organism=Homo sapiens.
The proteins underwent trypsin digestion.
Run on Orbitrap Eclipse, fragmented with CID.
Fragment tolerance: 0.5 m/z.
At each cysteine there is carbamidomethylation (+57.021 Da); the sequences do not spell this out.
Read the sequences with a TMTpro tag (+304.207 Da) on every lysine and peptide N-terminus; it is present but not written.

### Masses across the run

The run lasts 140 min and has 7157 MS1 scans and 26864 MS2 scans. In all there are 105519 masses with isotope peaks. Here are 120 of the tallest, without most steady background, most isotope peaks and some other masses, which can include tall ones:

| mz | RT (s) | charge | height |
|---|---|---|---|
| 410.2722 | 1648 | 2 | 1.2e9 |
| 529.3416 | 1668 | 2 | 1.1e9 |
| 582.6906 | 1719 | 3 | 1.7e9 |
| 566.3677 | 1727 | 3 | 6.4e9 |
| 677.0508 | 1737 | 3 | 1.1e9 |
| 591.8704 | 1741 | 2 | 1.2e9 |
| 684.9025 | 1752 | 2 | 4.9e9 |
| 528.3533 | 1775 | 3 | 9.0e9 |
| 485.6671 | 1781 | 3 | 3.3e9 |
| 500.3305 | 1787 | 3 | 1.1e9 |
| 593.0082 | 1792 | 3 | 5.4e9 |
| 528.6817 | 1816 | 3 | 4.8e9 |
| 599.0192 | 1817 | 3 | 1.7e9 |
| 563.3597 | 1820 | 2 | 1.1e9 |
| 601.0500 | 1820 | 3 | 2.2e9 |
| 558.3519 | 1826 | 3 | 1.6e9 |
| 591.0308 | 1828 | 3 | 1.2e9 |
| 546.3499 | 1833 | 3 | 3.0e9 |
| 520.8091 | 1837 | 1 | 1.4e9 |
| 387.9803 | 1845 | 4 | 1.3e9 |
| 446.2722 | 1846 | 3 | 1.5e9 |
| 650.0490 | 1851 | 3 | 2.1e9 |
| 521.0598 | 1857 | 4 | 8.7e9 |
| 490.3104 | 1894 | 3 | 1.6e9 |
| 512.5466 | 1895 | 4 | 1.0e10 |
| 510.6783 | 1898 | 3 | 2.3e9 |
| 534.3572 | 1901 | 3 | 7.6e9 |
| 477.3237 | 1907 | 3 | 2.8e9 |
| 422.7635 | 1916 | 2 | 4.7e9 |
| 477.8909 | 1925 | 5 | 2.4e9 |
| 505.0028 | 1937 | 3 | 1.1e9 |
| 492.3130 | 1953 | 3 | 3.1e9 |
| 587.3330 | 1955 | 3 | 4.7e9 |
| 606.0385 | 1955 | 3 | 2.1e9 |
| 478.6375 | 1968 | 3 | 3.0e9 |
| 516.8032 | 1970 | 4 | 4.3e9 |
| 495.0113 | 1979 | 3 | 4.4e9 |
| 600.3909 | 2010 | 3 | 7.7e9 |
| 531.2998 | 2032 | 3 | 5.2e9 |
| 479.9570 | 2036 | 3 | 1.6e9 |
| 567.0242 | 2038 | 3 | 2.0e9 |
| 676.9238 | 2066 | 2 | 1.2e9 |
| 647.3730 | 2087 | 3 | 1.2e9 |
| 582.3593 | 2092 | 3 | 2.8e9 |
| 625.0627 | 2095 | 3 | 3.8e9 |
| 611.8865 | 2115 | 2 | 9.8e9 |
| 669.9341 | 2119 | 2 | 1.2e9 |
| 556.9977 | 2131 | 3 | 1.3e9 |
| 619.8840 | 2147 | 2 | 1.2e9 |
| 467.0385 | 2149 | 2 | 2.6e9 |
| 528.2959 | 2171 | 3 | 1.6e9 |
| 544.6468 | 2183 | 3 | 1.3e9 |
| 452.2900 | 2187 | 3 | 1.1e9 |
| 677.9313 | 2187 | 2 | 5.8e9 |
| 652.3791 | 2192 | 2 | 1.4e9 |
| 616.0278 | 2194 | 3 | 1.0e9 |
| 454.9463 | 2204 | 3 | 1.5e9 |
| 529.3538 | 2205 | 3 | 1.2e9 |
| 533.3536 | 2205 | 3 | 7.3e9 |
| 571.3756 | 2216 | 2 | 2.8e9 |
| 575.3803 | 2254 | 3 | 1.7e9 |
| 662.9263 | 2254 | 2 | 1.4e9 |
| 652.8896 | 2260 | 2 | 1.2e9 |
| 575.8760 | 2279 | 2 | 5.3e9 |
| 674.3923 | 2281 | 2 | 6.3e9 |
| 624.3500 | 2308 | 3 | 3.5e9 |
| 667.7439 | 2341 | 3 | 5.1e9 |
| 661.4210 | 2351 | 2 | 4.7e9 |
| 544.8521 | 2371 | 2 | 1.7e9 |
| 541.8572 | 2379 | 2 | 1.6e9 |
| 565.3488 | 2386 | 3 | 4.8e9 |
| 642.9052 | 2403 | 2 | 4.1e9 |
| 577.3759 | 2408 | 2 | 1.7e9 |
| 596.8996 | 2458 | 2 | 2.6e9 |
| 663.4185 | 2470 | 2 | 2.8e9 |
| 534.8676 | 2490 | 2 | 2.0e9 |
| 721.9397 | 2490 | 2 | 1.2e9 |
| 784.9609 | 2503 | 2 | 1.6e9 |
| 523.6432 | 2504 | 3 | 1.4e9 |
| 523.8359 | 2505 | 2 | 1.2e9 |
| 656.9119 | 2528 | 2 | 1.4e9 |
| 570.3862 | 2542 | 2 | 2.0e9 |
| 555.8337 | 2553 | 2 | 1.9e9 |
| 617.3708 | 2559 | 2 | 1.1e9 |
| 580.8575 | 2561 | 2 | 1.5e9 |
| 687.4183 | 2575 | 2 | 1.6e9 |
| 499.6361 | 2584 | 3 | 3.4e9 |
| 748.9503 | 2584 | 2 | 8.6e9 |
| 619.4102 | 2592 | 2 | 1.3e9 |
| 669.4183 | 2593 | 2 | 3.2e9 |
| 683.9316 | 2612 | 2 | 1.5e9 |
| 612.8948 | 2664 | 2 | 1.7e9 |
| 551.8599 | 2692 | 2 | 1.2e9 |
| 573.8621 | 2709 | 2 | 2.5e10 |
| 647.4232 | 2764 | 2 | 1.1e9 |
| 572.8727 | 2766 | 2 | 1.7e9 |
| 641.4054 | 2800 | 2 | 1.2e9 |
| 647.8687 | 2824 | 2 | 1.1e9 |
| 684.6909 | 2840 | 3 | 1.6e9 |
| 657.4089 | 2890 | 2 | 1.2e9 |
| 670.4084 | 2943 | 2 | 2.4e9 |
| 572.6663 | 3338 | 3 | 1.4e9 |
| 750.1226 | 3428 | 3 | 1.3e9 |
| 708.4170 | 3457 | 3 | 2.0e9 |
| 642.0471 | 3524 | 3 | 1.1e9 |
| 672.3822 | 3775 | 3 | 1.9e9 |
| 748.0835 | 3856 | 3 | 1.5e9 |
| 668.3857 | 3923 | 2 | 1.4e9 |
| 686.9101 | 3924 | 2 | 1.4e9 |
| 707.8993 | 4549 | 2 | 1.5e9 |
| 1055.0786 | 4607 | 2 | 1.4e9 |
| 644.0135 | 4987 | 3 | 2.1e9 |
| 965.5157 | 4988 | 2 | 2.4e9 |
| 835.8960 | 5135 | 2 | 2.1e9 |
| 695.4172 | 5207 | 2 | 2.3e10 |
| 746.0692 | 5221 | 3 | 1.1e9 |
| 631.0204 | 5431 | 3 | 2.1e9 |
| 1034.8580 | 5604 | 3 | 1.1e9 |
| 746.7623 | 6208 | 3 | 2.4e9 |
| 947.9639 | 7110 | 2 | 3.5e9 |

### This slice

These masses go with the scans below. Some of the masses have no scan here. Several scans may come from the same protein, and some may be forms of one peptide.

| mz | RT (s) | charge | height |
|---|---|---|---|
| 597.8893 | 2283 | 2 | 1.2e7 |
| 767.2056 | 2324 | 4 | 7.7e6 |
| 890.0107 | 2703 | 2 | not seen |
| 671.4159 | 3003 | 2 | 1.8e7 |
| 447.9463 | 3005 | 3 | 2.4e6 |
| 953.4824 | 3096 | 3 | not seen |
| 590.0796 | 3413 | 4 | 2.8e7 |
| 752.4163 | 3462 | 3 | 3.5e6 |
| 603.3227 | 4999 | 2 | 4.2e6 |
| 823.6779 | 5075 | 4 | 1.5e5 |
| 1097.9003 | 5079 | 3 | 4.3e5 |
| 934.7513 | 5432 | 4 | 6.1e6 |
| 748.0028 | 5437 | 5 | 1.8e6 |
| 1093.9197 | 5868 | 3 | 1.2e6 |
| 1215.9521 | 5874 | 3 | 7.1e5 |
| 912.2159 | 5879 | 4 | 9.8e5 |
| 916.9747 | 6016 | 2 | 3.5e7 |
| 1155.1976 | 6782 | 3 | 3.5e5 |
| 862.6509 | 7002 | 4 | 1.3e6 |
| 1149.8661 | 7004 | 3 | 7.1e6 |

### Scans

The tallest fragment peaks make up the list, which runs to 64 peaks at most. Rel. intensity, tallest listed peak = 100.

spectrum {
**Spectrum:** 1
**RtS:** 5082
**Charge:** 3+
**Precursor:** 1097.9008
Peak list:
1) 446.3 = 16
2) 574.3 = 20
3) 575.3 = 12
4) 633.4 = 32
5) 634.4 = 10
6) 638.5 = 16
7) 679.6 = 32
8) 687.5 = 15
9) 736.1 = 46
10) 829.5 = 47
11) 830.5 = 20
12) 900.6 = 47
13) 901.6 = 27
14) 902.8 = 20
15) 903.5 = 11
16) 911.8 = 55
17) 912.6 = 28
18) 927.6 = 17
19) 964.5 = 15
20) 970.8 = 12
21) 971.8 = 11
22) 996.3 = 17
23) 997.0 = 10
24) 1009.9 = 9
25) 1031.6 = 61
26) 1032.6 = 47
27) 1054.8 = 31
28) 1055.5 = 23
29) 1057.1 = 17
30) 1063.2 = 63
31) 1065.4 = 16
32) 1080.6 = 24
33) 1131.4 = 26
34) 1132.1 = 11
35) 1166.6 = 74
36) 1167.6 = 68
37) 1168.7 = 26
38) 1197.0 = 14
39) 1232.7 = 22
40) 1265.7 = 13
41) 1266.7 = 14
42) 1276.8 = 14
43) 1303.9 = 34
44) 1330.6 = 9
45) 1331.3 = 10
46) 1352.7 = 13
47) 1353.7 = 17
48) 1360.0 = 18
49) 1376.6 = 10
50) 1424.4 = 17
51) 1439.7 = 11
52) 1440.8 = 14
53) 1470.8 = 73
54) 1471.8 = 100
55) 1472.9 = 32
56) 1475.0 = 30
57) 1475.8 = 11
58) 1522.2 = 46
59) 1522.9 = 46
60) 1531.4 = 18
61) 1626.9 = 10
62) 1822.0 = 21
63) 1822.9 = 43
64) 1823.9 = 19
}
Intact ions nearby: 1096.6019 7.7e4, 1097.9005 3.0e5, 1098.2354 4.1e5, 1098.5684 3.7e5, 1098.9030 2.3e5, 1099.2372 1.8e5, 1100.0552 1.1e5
Candidate sequences:
* TVQPVAMGPDGLPVDASSVSN[+0.9840]NYIQTLGR - good
* TVQPVAMGPDGLPVDASSVSNN[+0.9840]YIQTLGR - speculative
The fragments leave the site open.
Fragment annotation, taking the likeliest candidate: 446.3 -> y4+, 574.3 -> y5+, 633.4 -> b3+, 634.4 -> b3+ iso1, 679.6 -> b11++, 687.5 -> y6+, 736.1 -> b12++, 829.5 -> b5+, 830.5 -> b5+ iso1, 900.6 -> b6+, 901.6 -> b6+ iso1, 911.8 -> y17++, 964.5 -> y8+, 970.8 -> b17++, 996.3 -> y19++, 1031.6 -> b7+, 1032.6 -> b7+ iso1, 1054.8 -> b19-H2O++, 1131.4 -> y22++, 1166.6 -> y10+, 1167.6 -> y10+ iso1, 1197.0 -> y23++, 1265.7 -> y11+, 1330.6 -> y26++, 1352.7 -> y12+, 1360.0 -> b24++, 1439.7 -> y13+, 1470.8 -> b12+, 1822.0 -> y17+

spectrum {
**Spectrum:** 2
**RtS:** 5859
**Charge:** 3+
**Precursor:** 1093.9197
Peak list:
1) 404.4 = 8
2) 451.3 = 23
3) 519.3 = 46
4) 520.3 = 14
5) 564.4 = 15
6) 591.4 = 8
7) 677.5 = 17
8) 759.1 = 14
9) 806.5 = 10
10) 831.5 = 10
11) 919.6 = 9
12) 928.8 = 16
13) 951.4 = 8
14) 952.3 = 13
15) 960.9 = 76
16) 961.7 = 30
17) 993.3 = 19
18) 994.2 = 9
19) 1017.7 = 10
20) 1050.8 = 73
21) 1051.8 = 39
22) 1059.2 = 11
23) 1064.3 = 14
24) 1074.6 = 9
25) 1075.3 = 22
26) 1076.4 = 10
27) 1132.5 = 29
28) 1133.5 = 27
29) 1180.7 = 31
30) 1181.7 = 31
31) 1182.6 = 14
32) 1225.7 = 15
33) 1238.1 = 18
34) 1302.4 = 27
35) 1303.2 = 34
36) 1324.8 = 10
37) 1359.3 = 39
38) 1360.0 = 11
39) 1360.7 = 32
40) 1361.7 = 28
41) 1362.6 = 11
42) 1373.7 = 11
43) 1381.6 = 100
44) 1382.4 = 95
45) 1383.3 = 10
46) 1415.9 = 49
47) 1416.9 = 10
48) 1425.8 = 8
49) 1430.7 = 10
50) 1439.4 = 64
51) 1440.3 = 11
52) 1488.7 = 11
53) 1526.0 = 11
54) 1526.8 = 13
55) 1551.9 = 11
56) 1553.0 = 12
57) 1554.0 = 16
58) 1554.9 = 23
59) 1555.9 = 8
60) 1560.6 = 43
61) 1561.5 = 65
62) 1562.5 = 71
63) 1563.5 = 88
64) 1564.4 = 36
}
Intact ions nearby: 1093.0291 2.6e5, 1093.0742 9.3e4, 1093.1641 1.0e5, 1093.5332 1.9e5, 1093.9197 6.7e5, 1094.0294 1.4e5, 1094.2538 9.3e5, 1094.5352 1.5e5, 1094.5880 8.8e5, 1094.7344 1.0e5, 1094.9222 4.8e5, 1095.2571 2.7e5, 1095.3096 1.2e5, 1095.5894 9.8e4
Candidate sequences:
* VN[+0.9840]NVVWDLDRPLEEDCTLELLK - fair
* VNN[+0.9840]VVWDLDRPLEEDCTLELLK - speculative
The fragments leave the site open.
Fragment annotation, taking the likeliest candidate: 404.4 -> b1+, 451.3 -> y1+, 519.3 -> b2+, 520.3 -> b2+ iso1, 564.4 -> y2+, 677.5 -> y3+, 759.1 -> b10++, 806.5 -> y4+, 831.5 -> b5+, 919.6 -> y5+, 928.8 -> b13++, 960.9 -> y13++, 993.3 -> b14++, 1050.8 -> b15++, 1074.6 -> y15++, 1132.5 -> b7+, 1180.7 -> y7+, 1302.4 -> b19++, 1360.7 -> b9+, 1361.7 -> b9+ iso1, 1381.6 -> y20++

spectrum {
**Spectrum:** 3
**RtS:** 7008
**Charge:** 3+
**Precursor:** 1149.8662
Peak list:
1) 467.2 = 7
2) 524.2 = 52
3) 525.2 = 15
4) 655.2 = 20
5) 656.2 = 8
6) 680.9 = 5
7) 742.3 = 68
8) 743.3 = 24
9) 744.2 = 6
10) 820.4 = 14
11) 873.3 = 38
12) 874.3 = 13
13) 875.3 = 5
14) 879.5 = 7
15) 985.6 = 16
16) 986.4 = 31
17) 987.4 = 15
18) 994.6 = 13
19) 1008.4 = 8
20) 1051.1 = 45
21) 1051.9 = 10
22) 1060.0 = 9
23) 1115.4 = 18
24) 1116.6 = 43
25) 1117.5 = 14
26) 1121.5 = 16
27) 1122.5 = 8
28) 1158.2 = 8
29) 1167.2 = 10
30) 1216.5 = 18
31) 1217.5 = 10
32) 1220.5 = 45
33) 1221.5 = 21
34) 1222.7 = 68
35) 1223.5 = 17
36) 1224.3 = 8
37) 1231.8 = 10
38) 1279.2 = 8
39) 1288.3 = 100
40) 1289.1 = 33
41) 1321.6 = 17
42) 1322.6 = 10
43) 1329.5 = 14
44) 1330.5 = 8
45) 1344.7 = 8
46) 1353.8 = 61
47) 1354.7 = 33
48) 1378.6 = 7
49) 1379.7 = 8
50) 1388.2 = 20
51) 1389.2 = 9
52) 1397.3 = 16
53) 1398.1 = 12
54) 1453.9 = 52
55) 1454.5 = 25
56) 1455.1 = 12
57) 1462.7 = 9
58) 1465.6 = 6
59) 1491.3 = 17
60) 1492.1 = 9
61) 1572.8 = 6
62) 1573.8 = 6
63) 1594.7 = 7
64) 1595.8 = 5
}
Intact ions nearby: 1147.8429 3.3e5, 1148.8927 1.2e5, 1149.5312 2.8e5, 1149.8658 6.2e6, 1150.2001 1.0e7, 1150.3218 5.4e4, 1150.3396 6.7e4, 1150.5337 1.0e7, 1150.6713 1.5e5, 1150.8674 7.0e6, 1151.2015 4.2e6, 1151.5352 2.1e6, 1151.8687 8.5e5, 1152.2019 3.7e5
Candidate sequences:
* EEDAASTLVTGSEYETMLTEIMSMGYER - firm
Fragment annotation: 467.2 -> y3+, 524.2 -> y4+, 525.2 -> y4+ iso1, 655.2 -> y5+, 656.2 -> y5+ iso1, 742.3 -> y6+, 743.3 -> y6+ iso1, 820.4 -> b5+, 873.3 -> y7+, 874.3 -> y7+ iso1, 879.5 -> b14++, 985.6 -> b16-H2O++, 986.4 -> y8+, 987.4 -> y8+ iso1, 994.6 -> b16++, 1008.4 -> b7+, 1051.1 -> b17-H2O++, 1060.0 -> b17++, 1115.4 -> y9+, 1116.6 -> b18++, 1121.5 -> b8+, 1122.5 -> b8+ iso1, 1158.2 -> b19-H2O++, 1167.2 -> b19++, 1216.5 -> y10+, 1217.5 -> y10+ iso1, 1220.5 -> b9+ or y21++, 1222.7 -> b20-H2O++, 1231.8 -> b20++, 1279.2 -> b21-H2O++, 1288.3 -> b21++, 1321.6 -> b10+, 1322.6 -> b10+ iso1, 1329.5 -> y11+, 1330.5 -> y11+ iso1, 1344.7 -> b22-H2O++, 1353.8 -> b22++, 1378.6 -> b11+, 1388.2 -> b23-H2O++, 1397.3 -> b23++, 1453.9 -> b24-H2O++, 1462.7 -> b24++, 1465.6 -> b12+, 1491.3 -> b25++, 1572.8 -> b26++, 1594.7 -> b13+, 1595.8 -> b13+ iso1

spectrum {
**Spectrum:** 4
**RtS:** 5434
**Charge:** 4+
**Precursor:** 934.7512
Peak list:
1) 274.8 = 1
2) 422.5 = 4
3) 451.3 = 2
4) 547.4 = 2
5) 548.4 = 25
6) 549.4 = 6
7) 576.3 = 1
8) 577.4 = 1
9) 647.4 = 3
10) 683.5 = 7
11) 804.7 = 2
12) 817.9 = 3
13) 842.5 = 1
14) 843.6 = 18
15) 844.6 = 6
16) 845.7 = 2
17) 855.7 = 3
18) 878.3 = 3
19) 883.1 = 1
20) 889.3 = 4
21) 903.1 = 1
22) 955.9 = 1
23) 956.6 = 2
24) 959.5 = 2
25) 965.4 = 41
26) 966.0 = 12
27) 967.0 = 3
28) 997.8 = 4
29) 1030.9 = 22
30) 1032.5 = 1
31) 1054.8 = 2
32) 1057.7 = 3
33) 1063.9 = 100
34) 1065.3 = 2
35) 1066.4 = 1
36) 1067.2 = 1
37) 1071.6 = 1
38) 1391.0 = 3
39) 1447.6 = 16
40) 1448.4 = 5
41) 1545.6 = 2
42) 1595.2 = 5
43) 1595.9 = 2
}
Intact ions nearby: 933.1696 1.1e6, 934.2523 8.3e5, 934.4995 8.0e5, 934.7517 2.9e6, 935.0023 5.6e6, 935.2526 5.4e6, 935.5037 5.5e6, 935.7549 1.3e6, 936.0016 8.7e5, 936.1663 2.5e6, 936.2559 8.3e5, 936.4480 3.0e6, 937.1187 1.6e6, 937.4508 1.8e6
Candidate sequences:
* RN[+0.9840]GAAGPHSPDPLLDEQAFGDLTDLPVVPK - good
* R[+0.9840]NGAAGPHSPDPLLDEQAFGDLTDLPVVPK - speculative
The fragments leave the site open.
Fragment annotation, taking the likeliest candidate: 422.5 -> y5++, 451.3 -> y1+, 548.4 -> y2+, 549.4 -> y2+ iso1, 576.3 -> b2+, 647.4 -> y3+, 683.5 -> b11++, 817.9 -> b21+++, 843.6 -> y5+, 844.6 -> y5+ iso1, 855.7 -> b22+++, 889.3 -> b23+++, 965.4 -> b25+++, 997.8 -> b26+++, 1030.9 -> b17++ or b27+++, 1054.8 -> y7-NH3+, 1063.9 -> b28+++, 1391.0 -> b24++, 1447.6 -> b25++, 1595.2 -> b28++

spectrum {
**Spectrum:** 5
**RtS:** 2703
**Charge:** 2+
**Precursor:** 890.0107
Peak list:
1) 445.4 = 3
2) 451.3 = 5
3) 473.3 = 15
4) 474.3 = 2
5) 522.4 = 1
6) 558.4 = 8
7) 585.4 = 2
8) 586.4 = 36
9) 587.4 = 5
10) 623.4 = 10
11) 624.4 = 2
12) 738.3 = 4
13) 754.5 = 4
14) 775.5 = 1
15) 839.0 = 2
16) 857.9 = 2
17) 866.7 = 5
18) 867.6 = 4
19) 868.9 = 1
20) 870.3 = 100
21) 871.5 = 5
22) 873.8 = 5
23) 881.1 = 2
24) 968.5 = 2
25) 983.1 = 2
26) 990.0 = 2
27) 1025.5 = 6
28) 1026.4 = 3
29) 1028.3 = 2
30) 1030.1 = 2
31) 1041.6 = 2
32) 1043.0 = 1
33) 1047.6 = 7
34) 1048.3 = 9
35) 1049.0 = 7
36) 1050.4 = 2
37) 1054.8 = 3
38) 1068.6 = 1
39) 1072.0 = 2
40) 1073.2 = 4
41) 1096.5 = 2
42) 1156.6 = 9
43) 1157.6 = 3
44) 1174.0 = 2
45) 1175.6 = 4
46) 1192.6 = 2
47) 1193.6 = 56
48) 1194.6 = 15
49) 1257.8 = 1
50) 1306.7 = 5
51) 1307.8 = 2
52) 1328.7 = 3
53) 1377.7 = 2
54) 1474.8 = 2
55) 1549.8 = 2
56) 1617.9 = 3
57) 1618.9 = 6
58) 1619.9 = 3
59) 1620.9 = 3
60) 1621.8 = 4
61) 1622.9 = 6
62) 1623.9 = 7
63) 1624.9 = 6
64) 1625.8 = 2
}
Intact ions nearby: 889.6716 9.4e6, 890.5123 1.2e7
Candidate sequences:
* PALPAGTEDTAK - firm
Fragment annotation: 445.4 -> a2+, 451.3 -> y1+, 473.3 -> b2+, 474.3 -> b2+ iso1, 522.4 -> y2+, 558.4 -> a3+, 586.4 -> b3+, 587.4 -> b3+ iso1, 623.4 -> y3+, 624.4 -> y3+ iso1, 738.3 -> y4+, 754.5 -> b5+, 1025.5 -> y7+, 1026.4 -> y7+ iso1, 1041.6 -> b8+, 1156.6 -> b9+, 1157.6 -> b9+ iso1, 1175.6 -> y9-H2O+, 1193.6 -> y9+, 1194.6 -> y9+ iso1, 1306.7 -> y10+, 1307.8 -> y10+ iso1, 1328.7 -> b11+

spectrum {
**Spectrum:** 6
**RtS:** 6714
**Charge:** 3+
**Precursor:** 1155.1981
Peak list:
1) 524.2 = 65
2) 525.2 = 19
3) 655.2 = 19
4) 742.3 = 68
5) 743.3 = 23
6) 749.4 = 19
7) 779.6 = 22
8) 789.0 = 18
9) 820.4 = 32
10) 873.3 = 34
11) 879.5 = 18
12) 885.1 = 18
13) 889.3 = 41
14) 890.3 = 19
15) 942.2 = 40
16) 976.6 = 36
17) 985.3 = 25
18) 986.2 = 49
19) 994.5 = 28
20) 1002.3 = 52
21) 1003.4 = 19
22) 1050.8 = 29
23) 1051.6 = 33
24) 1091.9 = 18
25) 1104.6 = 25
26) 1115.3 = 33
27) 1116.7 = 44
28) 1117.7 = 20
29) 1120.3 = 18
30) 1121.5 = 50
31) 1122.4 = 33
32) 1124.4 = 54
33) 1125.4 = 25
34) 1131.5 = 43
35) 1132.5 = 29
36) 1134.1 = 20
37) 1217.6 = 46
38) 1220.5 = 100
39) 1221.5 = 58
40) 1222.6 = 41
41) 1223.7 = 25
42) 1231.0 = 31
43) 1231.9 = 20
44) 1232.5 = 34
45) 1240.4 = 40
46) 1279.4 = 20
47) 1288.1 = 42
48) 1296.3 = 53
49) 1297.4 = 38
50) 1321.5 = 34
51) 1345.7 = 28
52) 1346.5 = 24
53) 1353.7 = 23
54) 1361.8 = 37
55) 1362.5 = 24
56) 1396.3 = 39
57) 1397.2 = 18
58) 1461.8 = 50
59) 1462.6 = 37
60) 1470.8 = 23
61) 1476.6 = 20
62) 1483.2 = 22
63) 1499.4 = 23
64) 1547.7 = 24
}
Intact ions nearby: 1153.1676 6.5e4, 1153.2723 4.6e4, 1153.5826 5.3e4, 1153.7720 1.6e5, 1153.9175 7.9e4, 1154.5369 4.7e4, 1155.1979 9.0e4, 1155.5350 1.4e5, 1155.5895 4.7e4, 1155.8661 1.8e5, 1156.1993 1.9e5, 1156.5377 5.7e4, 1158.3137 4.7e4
Against scan 3, the neutral mass is about 16.00 Da heavier. The peaks in common include that scan's b10+, b14++, b16++, b18++, b21++, y4+, y5+ and y6+. Moved by the same mass, divided by the ion's charge: scan 3's b22++ to 1361.8, b24++ to 1470.8, b25++ to 1499.4, y7+ to 889.3, y8+ to 1002.3.
Candidate sequences:
* EEDAASTLVTGSEYETMLTEIM[+15.9949]SMGYER - good
* EEDAASTLVTGSEYETMLTEIMSM[+15.9949]GYER - speculative
The fragments leave the site open.
Fragment annotation, taking the likeliest candidate: 524.2 -> y4+, 525.2 -> y4+ iso1, 655.2 -> y5+, 742.3 -> y6+, 743.3 -> y6+ iso1, 749.4 -> b4+, 820.4 -> b5+, 879.5 -> b14++, 889.3 -> y7+, 890.3 -> y7+ iso1, 994.5 -> b16++, 1002.3 -> y8+, 1003.4 -> y8+ iso1, 1116.7 -> b18++, 1121.5 -> b8+, 1131.5 -> y9+, 1132.5 -> y9+ iso1, 1220.5 -> b9+, 1221.5 -> b9+ iso1, 1232.5 -> y10+, 1279.4 -> y22++ or b21-H2O++, 1288.1 -> b21++, 1321.5 -> b10+, 1345.7 -> y11+, 1346.5 -> y11+ iso1, 1361.8 -> b22++, 1396.3 -> b23-H2O++, 1461.8 -> b24-H2O++, 1470.8 -> b24++, 1476.6 -> y12+, 1499.4 -> b25++

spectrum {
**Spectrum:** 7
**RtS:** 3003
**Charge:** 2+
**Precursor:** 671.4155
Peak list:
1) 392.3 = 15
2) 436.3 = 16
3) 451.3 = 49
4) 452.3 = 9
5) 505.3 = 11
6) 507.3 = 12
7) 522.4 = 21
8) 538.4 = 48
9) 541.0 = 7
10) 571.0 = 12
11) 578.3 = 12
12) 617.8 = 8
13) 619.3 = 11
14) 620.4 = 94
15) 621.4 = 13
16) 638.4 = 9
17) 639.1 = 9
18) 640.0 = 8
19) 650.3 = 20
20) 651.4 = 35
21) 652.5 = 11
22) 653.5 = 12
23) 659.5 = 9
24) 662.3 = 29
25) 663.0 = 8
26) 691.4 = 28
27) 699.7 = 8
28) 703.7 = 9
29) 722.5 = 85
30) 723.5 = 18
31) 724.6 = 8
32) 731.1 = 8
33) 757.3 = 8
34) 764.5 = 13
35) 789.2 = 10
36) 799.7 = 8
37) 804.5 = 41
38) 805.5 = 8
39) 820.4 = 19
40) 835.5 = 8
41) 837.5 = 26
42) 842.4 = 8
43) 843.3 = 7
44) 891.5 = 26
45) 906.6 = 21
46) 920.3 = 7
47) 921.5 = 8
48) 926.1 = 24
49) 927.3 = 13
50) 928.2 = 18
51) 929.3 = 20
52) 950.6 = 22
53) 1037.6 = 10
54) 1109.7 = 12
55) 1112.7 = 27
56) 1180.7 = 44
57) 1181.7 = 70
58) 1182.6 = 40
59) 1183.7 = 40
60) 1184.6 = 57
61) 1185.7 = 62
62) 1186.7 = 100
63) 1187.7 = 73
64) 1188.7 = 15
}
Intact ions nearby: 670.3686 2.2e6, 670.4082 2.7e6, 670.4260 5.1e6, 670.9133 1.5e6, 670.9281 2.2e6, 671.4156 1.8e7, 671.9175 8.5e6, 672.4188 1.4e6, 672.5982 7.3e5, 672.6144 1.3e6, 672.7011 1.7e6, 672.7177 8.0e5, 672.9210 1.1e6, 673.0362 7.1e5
Candidate sequences:
* SDALLSK - firm
Fragment annotation: 392.3 -> b1+, 451.3 -> y1+, 452.3 -> y1+ iso1, 507.3 -> b2+, 538.4 -> y2+, 578.3 -> b3+, 651.4 -> y3+, 652.5 -> y3+ iso1, 662.3 -> precursor-H2O++, 691.4 -> b4+, 764.5 -> y4+, 804.5 -> b5+, 805.5 -> b5+ iso1, 835.5 -> y5+, 891.5 -> b6+, 950.6 -> y6+

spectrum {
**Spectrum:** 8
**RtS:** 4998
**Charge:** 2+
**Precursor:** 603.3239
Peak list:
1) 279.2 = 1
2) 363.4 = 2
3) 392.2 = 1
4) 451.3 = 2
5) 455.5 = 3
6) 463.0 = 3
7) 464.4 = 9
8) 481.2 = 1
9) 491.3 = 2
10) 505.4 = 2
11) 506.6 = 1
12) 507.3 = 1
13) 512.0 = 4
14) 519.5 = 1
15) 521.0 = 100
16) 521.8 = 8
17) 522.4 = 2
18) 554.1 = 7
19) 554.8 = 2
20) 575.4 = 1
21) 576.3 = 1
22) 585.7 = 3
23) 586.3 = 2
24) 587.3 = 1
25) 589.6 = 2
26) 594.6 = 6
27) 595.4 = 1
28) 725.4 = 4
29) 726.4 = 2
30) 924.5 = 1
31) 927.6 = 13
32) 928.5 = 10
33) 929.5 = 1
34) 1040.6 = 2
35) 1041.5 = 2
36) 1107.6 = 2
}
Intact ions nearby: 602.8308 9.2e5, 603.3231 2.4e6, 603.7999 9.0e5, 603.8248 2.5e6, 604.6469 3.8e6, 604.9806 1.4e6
Candidate sequences:
* SIGYSDLF - fair
* SLGYSDLF - speculative
These differ only by I and L, which have the same mass.
Fragment annotation, taking the likeliest candidate: 279.2 -> y2+, 505.4 -> b2+, 594.6 -> precursor-H2O++, 725.4 -> b4+, 726.4 -> b4+ iso1, 927.6 -> b6+, 1040.6 -> b7+

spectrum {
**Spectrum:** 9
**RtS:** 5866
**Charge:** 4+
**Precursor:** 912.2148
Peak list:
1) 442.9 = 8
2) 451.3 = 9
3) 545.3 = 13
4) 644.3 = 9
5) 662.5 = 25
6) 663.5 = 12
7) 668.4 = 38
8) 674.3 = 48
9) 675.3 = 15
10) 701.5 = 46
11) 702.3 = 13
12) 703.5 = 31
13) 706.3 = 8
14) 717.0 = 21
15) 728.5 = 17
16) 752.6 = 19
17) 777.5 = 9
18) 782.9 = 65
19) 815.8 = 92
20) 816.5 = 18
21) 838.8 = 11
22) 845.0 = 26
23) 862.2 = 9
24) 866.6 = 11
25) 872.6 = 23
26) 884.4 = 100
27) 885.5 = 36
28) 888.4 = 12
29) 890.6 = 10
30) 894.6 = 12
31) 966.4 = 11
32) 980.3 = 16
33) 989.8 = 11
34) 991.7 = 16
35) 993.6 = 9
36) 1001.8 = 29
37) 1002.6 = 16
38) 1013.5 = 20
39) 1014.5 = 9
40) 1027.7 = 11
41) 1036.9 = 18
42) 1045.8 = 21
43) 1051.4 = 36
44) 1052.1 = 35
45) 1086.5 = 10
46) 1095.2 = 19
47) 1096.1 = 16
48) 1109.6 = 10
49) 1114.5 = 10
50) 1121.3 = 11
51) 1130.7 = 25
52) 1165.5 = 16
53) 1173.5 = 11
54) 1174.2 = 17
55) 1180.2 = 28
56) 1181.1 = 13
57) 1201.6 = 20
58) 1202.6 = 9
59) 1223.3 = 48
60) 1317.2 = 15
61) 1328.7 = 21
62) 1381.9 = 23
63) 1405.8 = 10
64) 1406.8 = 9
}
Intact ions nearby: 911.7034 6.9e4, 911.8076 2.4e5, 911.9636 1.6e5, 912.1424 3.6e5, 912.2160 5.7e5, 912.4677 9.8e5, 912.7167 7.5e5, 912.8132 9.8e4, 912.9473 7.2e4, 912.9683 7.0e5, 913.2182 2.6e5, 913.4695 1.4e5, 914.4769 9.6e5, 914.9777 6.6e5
Candidate sequences:
* TSNTDGIDSFLDKVDEVSTEPIPESWR - good
Fragment annotation: 442.9 -> y7++, 674.3 -> y5+, 675.3 -> y5+ iso1, 884.4 -> y7+, 885.5 -> y7+ iso1, 993.6 -> b7+, 1013.5 -> y8+, 1014.5 -> y8+ iso1, 1051.4 -> b14++, 1114.5 -> y9+, 1173.5 -> b16++, 1201.6 -> y10+, 1202.6 -> y10+ iso1, 1223.3 -> b17++, 1317.2 -> b19++, 1381.9 -> b20++

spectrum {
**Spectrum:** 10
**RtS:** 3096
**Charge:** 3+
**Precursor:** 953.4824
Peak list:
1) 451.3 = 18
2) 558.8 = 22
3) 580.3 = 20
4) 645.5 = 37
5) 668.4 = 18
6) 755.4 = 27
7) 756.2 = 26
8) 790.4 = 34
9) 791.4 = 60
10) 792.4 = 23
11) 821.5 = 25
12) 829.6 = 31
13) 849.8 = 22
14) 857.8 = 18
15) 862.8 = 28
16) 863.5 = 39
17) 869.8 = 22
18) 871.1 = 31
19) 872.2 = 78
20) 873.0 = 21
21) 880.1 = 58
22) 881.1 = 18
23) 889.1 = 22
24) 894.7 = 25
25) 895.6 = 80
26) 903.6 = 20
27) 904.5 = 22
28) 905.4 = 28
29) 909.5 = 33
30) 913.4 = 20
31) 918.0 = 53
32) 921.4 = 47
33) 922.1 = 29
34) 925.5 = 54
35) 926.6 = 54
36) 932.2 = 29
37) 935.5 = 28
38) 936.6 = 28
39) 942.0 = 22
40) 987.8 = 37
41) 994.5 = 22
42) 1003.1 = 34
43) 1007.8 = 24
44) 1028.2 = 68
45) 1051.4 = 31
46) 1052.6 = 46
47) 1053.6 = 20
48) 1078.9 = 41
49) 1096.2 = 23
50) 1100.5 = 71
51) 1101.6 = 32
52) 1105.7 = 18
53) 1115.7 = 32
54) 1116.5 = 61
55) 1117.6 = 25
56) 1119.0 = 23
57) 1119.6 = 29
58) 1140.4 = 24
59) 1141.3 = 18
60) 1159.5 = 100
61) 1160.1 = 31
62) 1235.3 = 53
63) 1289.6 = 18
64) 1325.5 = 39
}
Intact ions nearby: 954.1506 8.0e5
Candidate sequences:
* LHISPSNMTNQNTPEYM[+15.9949]EK - good
* LHISPSNM[+15.9949]TNQNTPEYMEK - speculative
The fragments leave the site open.
Fragment annotation, taking the likeliest candidate: 451.3 -> y1+, 558.8 -> y6++, 580.3 -> y2+, 668.4 -> b3+, 755.4 -> b4+, 821.5 -> b12++, 872.2 -> b13++, 903.6 -> y12++, 1052.6 -> y15++, 1096.2 -> y16++, 1116.5 -> y6+, 1117.6 -> y6+ iso1, 1140.4 -> b17++

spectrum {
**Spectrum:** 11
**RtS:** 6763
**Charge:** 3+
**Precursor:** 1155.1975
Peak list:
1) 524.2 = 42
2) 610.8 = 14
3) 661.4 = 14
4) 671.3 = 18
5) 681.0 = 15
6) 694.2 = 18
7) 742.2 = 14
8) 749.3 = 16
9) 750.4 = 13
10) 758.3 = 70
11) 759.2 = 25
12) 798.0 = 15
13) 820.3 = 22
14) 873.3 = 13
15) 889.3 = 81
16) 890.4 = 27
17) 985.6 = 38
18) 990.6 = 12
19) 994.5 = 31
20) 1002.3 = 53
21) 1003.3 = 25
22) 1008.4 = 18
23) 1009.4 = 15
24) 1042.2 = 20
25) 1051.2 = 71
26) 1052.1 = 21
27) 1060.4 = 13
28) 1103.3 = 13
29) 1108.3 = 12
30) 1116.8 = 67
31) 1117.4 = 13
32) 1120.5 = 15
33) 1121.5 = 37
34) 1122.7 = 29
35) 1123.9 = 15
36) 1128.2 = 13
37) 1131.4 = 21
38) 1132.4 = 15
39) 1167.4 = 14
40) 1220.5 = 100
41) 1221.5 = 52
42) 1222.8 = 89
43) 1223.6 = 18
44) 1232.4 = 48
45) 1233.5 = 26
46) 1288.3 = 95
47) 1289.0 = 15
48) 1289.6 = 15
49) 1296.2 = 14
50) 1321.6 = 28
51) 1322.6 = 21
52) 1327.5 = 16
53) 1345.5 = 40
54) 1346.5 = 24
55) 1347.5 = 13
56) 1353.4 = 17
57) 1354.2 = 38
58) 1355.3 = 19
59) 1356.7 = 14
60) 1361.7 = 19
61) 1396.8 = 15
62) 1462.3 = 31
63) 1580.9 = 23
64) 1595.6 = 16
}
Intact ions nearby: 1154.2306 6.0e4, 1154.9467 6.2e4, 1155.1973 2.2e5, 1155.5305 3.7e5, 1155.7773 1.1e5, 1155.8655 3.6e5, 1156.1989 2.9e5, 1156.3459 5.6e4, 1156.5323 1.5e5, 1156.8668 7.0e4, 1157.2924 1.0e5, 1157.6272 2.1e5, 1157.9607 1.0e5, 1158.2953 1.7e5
Same precursor as scan 6. A modification may sit on another residue here, which would move the fragments between the two sites. Recurring here: scan 6's b18++, b21++, y4+, y7+, y8+, y9+, y10+ and y11+.
Candidate sequences:
* EEDAASTLVTGSEYETMLTEIMSM[+15.9949]GYER - good
Fragment annotation: 524.2 -> y4+, 671.3 -> y5+, 749.3 -> b4+, 758.3 -> y6+, 759.2 -> y6+ iso1, 820.3 -> b5+, 889.3 -> y7+, 890.4 -> y7+ iso1, 985.6 -> b16-H2O++, 994.5 -> b16++, 1002.3 -> y8+, 1003.3 -> y8+ iso1, 1008.4 -> b7+, 1009.4 -> b7+ iso1, 1051.2 -> b17-H2O++, 1060.4 -> b17++, 1116.8 -> b18++, 1121.5 -> b8+, 1131.4 -> y9+, 1132.4 -> y9+ iso1, 1220.5 -> b9+, 1221.5 -> b9+ iso1, 1222.8 -> b20-H2O++, 1232.4 -> y10+, 1233.5 -> y10+ iso1, 1288.3 -> b21++, 1321.6 -> b10+, 1327.5 -> y11-H2O+, 1345.5 -> y11+, 1346.5 -> y11+ iso1, 1353.4 -> b22++, 1580.9 -> b26++

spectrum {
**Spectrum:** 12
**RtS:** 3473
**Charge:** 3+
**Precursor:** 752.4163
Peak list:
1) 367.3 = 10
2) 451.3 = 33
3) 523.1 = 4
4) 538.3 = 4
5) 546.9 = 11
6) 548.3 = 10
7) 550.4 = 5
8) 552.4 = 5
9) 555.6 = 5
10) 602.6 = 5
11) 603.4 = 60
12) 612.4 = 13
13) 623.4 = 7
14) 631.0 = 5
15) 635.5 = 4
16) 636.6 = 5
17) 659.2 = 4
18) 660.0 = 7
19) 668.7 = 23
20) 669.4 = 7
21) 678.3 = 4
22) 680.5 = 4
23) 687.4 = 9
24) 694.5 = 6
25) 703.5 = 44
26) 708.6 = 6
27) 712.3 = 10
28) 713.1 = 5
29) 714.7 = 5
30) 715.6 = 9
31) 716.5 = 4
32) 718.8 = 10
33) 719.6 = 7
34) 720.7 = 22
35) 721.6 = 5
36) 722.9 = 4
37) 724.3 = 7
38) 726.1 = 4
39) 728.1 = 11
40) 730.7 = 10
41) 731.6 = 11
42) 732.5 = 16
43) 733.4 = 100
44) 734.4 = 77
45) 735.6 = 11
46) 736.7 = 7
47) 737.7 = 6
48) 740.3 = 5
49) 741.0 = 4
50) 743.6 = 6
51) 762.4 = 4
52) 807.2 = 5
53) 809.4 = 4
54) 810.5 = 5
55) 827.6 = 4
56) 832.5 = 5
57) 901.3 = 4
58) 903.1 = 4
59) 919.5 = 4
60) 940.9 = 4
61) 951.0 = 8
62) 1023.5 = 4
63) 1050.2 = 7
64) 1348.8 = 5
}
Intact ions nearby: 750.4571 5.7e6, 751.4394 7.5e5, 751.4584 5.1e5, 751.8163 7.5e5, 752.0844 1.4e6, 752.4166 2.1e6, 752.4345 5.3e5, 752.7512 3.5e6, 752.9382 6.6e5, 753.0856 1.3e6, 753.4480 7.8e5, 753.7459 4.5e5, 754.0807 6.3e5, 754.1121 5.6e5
Candidate sequences:
* ASEGASSESLLSVPGQK - firm
Fragment annotation: 367.3 -> y4++, 451.3 -> y1+, 546.9 -> b9-H2O++, 603.4 -> b10-H2O++, 612.4 -> b10++, 636.6 -> y3+, 668.7 -> b11++, 703.5 -> b12-H2O++, 712.3 -> b12++, 715.6 -> y4-H2O+, 716.5 -> y4-H2O+ iso1, 733.4 -> y4+, 810.5 -> b14++, 903.1 -> b16++, 919.5 -> y6+, 1023.5 -> b8+

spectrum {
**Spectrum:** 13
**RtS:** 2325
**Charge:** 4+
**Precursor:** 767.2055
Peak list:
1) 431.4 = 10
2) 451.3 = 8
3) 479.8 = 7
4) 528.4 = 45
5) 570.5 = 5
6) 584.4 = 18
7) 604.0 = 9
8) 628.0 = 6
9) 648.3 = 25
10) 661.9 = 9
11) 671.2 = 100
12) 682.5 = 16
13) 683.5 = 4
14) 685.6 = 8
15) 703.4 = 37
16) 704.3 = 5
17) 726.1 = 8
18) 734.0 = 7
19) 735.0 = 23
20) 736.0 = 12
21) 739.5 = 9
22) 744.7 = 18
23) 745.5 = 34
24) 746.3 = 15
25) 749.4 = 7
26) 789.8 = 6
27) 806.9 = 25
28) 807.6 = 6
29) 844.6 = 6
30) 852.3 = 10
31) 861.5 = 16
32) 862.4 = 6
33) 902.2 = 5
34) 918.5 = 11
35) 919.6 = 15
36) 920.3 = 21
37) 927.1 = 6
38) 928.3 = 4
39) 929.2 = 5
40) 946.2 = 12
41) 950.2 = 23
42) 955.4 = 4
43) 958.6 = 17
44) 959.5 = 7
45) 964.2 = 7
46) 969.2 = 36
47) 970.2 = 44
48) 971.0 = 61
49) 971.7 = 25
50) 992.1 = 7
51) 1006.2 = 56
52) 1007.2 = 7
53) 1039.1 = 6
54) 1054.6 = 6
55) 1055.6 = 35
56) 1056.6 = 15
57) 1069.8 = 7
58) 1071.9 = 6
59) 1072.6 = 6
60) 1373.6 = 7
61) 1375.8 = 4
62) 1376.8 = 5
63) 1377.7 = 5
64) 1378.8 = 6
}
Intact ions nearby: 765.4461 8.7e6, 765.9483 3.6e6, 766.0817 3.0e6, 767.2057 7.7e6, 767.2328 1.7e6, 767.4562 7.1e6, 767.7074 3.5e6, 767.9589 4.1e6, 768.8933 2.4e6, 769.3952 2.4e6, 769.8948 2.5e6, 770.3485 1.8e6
Candidate sequences:
* EVDSKPVSQKPPPPSEK - firm
Fragment annotation: 431.4 -> y5++, 451.3 -> y1+, 479.8 -> y6++, 528.4 -> y7++, 584.4 -> b5++, 648.3 -> b3+, 671.2 -> b10+++, 682.5 -> b7++, 703.4 -> b11+++, 726.1 -> b8++, 744.7 -> y8++, 806.9 -> y14+++, 852.3 -> y10++, 861.5 -> y5+, 862.4 -> y5+ iso1, 950.2 -> y12++, 958.6 -> y6+, 959.5 -> y6+ iso1, 1006.2 -> b10++, 1054.6 -> b11++, 1055.6 -> y7+, 1056.6 -> y7+ iso1

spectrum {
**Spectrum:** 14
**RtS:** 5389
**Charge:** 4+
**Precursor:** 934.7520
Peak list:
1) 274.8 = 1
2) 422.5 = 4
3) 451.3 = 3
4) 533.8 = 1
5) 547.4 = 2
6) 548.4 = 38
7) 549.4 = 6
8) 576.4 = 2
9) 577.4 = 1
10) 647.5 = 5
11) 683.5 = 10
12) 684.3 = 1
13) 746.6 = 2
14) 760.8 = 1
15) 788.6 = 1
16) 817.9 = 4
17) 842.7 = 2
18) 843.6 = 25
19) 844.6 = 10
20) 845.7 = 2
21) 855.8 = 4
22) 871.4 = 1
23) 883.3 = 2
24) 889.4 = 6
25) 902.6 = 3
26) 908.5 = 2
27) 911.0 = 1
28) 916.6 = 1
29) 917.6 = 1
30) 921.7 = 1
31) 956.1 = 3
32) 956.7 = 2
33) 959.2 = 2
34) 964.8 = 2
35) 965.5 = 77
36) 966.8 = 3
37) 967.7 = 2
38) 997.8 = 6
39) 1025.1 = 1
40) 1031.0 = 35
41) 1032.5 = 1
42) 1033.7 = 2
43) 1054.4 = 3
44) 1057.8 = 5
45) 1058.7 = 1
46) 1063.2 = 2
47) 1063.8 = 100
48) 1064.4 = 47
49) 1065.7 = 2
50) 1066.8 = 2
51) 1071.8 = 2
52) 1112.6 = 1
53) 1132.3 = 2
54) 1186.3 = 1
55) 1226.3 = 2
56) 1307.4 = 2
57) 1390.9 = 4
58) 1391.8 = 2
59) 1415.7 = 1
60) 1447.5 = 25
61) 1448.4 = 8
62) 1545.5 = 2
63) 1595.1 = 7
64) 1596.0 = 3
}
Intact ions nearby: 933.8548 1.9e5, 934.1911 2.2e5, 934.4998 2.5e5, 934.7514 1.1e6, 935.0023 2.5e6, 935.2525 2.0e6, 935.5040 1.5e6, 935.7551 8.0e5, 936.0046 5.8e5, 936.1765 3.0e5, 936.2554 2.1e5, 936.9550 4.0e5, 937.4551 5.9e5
Same precursor as scan 4. Shared peaks include that scan's b26+++, b28++, b28+++, y1+, y2+, y3+, y5+ and y5++.
Candidate sequences:
* RN[+0.9840]GAAGPHSPDPLLDEQAFGDLTDLPVVPK - good
* R[+0.9840]NGAAGPHSPDPLLDEQAFGDLTDLPVVPK - speculative
The fragments leave the site open.
Fragment annotation, taking the likeliest candidate: 422.5 -> y5++, 451.3 -> y1+, 548.4 -> y2+, 549.4 -> y2+ iso1, 647.5 -> y3+, 683.5 -> b11++, 817.9 -> b21+++, 843.6 -> y5+, 844.6 -> y5+ iso1, 855.8 -> b22+++, 889.4 -> b23+++, 965.5 -> b25+++, 997.8 -> b26+++, 1031.0 -> b17++, 1054.4 -> y28+++, 1063.8 -> b28+++, 1390.9 -> b24++, 1447.5 -> b25++, 1595.1 -> b28++

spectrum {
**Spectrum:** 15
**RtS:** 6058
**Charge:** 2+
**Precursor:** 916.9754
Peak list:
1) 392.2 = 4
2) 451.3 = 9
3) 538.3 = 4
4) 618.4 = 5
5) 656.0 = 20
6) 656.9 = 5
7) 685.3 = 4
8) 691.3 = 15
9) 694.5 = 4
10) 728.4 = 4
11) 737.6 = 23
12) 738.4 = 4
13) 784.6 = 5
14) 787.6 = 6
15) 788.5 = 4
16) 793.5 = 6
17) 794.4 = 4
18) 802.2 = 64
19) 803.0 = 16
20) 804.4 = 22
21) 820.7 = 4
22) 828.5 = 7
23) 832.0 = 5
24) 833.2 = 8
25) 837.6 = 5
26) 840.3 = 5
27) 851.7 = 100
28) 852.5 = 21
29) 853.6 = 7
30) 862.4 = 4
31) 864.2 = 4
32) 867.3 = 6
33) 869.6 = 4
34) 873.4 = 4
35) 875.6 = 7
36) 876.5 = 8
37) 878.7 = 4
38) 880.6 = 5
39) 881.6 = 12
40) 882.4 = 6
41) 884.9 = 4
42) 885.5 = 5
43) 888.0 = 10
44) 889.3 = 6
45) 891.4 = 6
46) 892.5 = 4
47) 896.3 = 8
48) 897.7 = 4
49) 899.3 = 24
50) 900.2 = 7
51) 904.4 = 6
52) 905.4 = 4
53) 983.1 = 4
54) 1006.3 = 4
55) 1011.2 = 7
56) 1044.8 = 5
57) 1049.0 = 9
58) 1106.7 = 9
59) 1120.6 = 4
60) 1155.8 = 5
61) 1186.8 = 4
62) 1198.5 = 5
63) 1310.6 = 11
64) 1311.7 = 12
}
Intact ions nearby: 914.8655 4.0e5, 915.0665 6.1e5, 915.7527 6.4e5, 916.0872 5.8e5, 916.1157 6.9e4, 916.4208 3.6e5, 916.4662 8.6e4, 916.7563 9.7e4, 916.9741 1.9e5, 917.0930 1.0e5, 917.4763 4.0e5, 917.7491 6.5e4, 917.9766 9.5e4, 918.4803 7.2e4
Candidate sequences: no confident match

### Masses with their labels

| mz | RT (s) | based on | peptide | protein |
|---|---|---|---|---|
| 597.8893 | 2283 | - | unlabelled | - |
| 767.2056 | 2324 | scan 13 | EVDSKPVSQKPPPPSEK | BAG3 |
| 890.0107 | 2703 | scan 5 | PALPAGTEDTAK | GSN |
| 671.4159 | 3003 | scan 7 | SDALLSK | DMXL2 |
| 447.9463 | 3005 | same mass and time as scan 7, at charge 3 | SDALLSK | DMXL2 |
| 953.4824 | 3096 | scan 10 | LHISPSNMTNQNTPEYM[+15.9949]EK (site uncertain) | HDAC2 |
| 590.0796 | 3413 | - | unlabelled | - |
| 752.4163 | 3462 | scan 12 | ASEGASSESLLSVPGQK | DMXL2 |
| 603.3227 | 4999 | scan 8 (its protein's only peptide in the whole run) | SIGYSDLF (I or L uncertain) | CNGA1 (or a close relative) (rests on one peptide) |
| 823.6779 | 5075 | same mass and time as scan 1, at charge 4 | TVQPVAMGPDGLPVDASSVSN[+0.9840]NYIQTLGR (site uncertain) | CTNND1 |
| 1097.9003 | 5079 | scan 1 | TVQPVAMGPDGLPVDASSVSN[+0.9840]NYIQTLGR (site uncertain) | CTNND1 |
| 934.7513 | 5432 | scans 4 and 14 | RN[+0.9840]GAAGPHSPDPLLDEQAFGDLTDLPVVPK (site uncertain) | CDC42EP4 |
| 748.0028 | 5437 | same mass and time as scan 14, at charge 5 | RN[+0.9840]GAAGPHSPDPLLDEQAFGDLTDLPVVPK (site uncertain) | CDC42EP4 |
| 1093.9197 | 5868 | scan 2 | VN[+0.9840]NVVWDLDRPLEEDCTLELLK (site uncertain) | TARS1 |
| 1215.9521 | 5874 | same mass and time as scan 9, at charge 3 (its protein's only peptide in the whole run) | TSNTDGIDSFLDKVDEVSTEPIPESWR | SLC27A2 (rests on one peptide) |
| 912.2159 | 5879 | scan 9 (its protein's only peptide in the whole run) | TSNTDGIDSFLDKVDEVSTEPIPESWR | SLC27A2 (rests on one peptide) |
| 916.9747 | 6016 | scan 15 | unlabelled | - |
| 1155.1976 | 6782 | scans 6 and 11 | EEDAASTLVTGSEYETMLTEIMSM[+15.9949]GYER | RAD23A |
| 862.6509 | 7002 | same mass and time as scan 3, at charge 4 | EEDAASTLVTGSEYETMLTEIMSMGYER | RAD23A |
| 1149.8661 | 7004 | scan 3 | EEDAASTLVTGSEYETMLTEIMSMGYER | RAD23A |

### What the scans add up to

- Scans 7 and 12: 2 peptides of DmX-like protein 2 (DMXL2, Q8TDJ6). These scans cover residues 924-940 and 1151-1157 of its 3036 residues.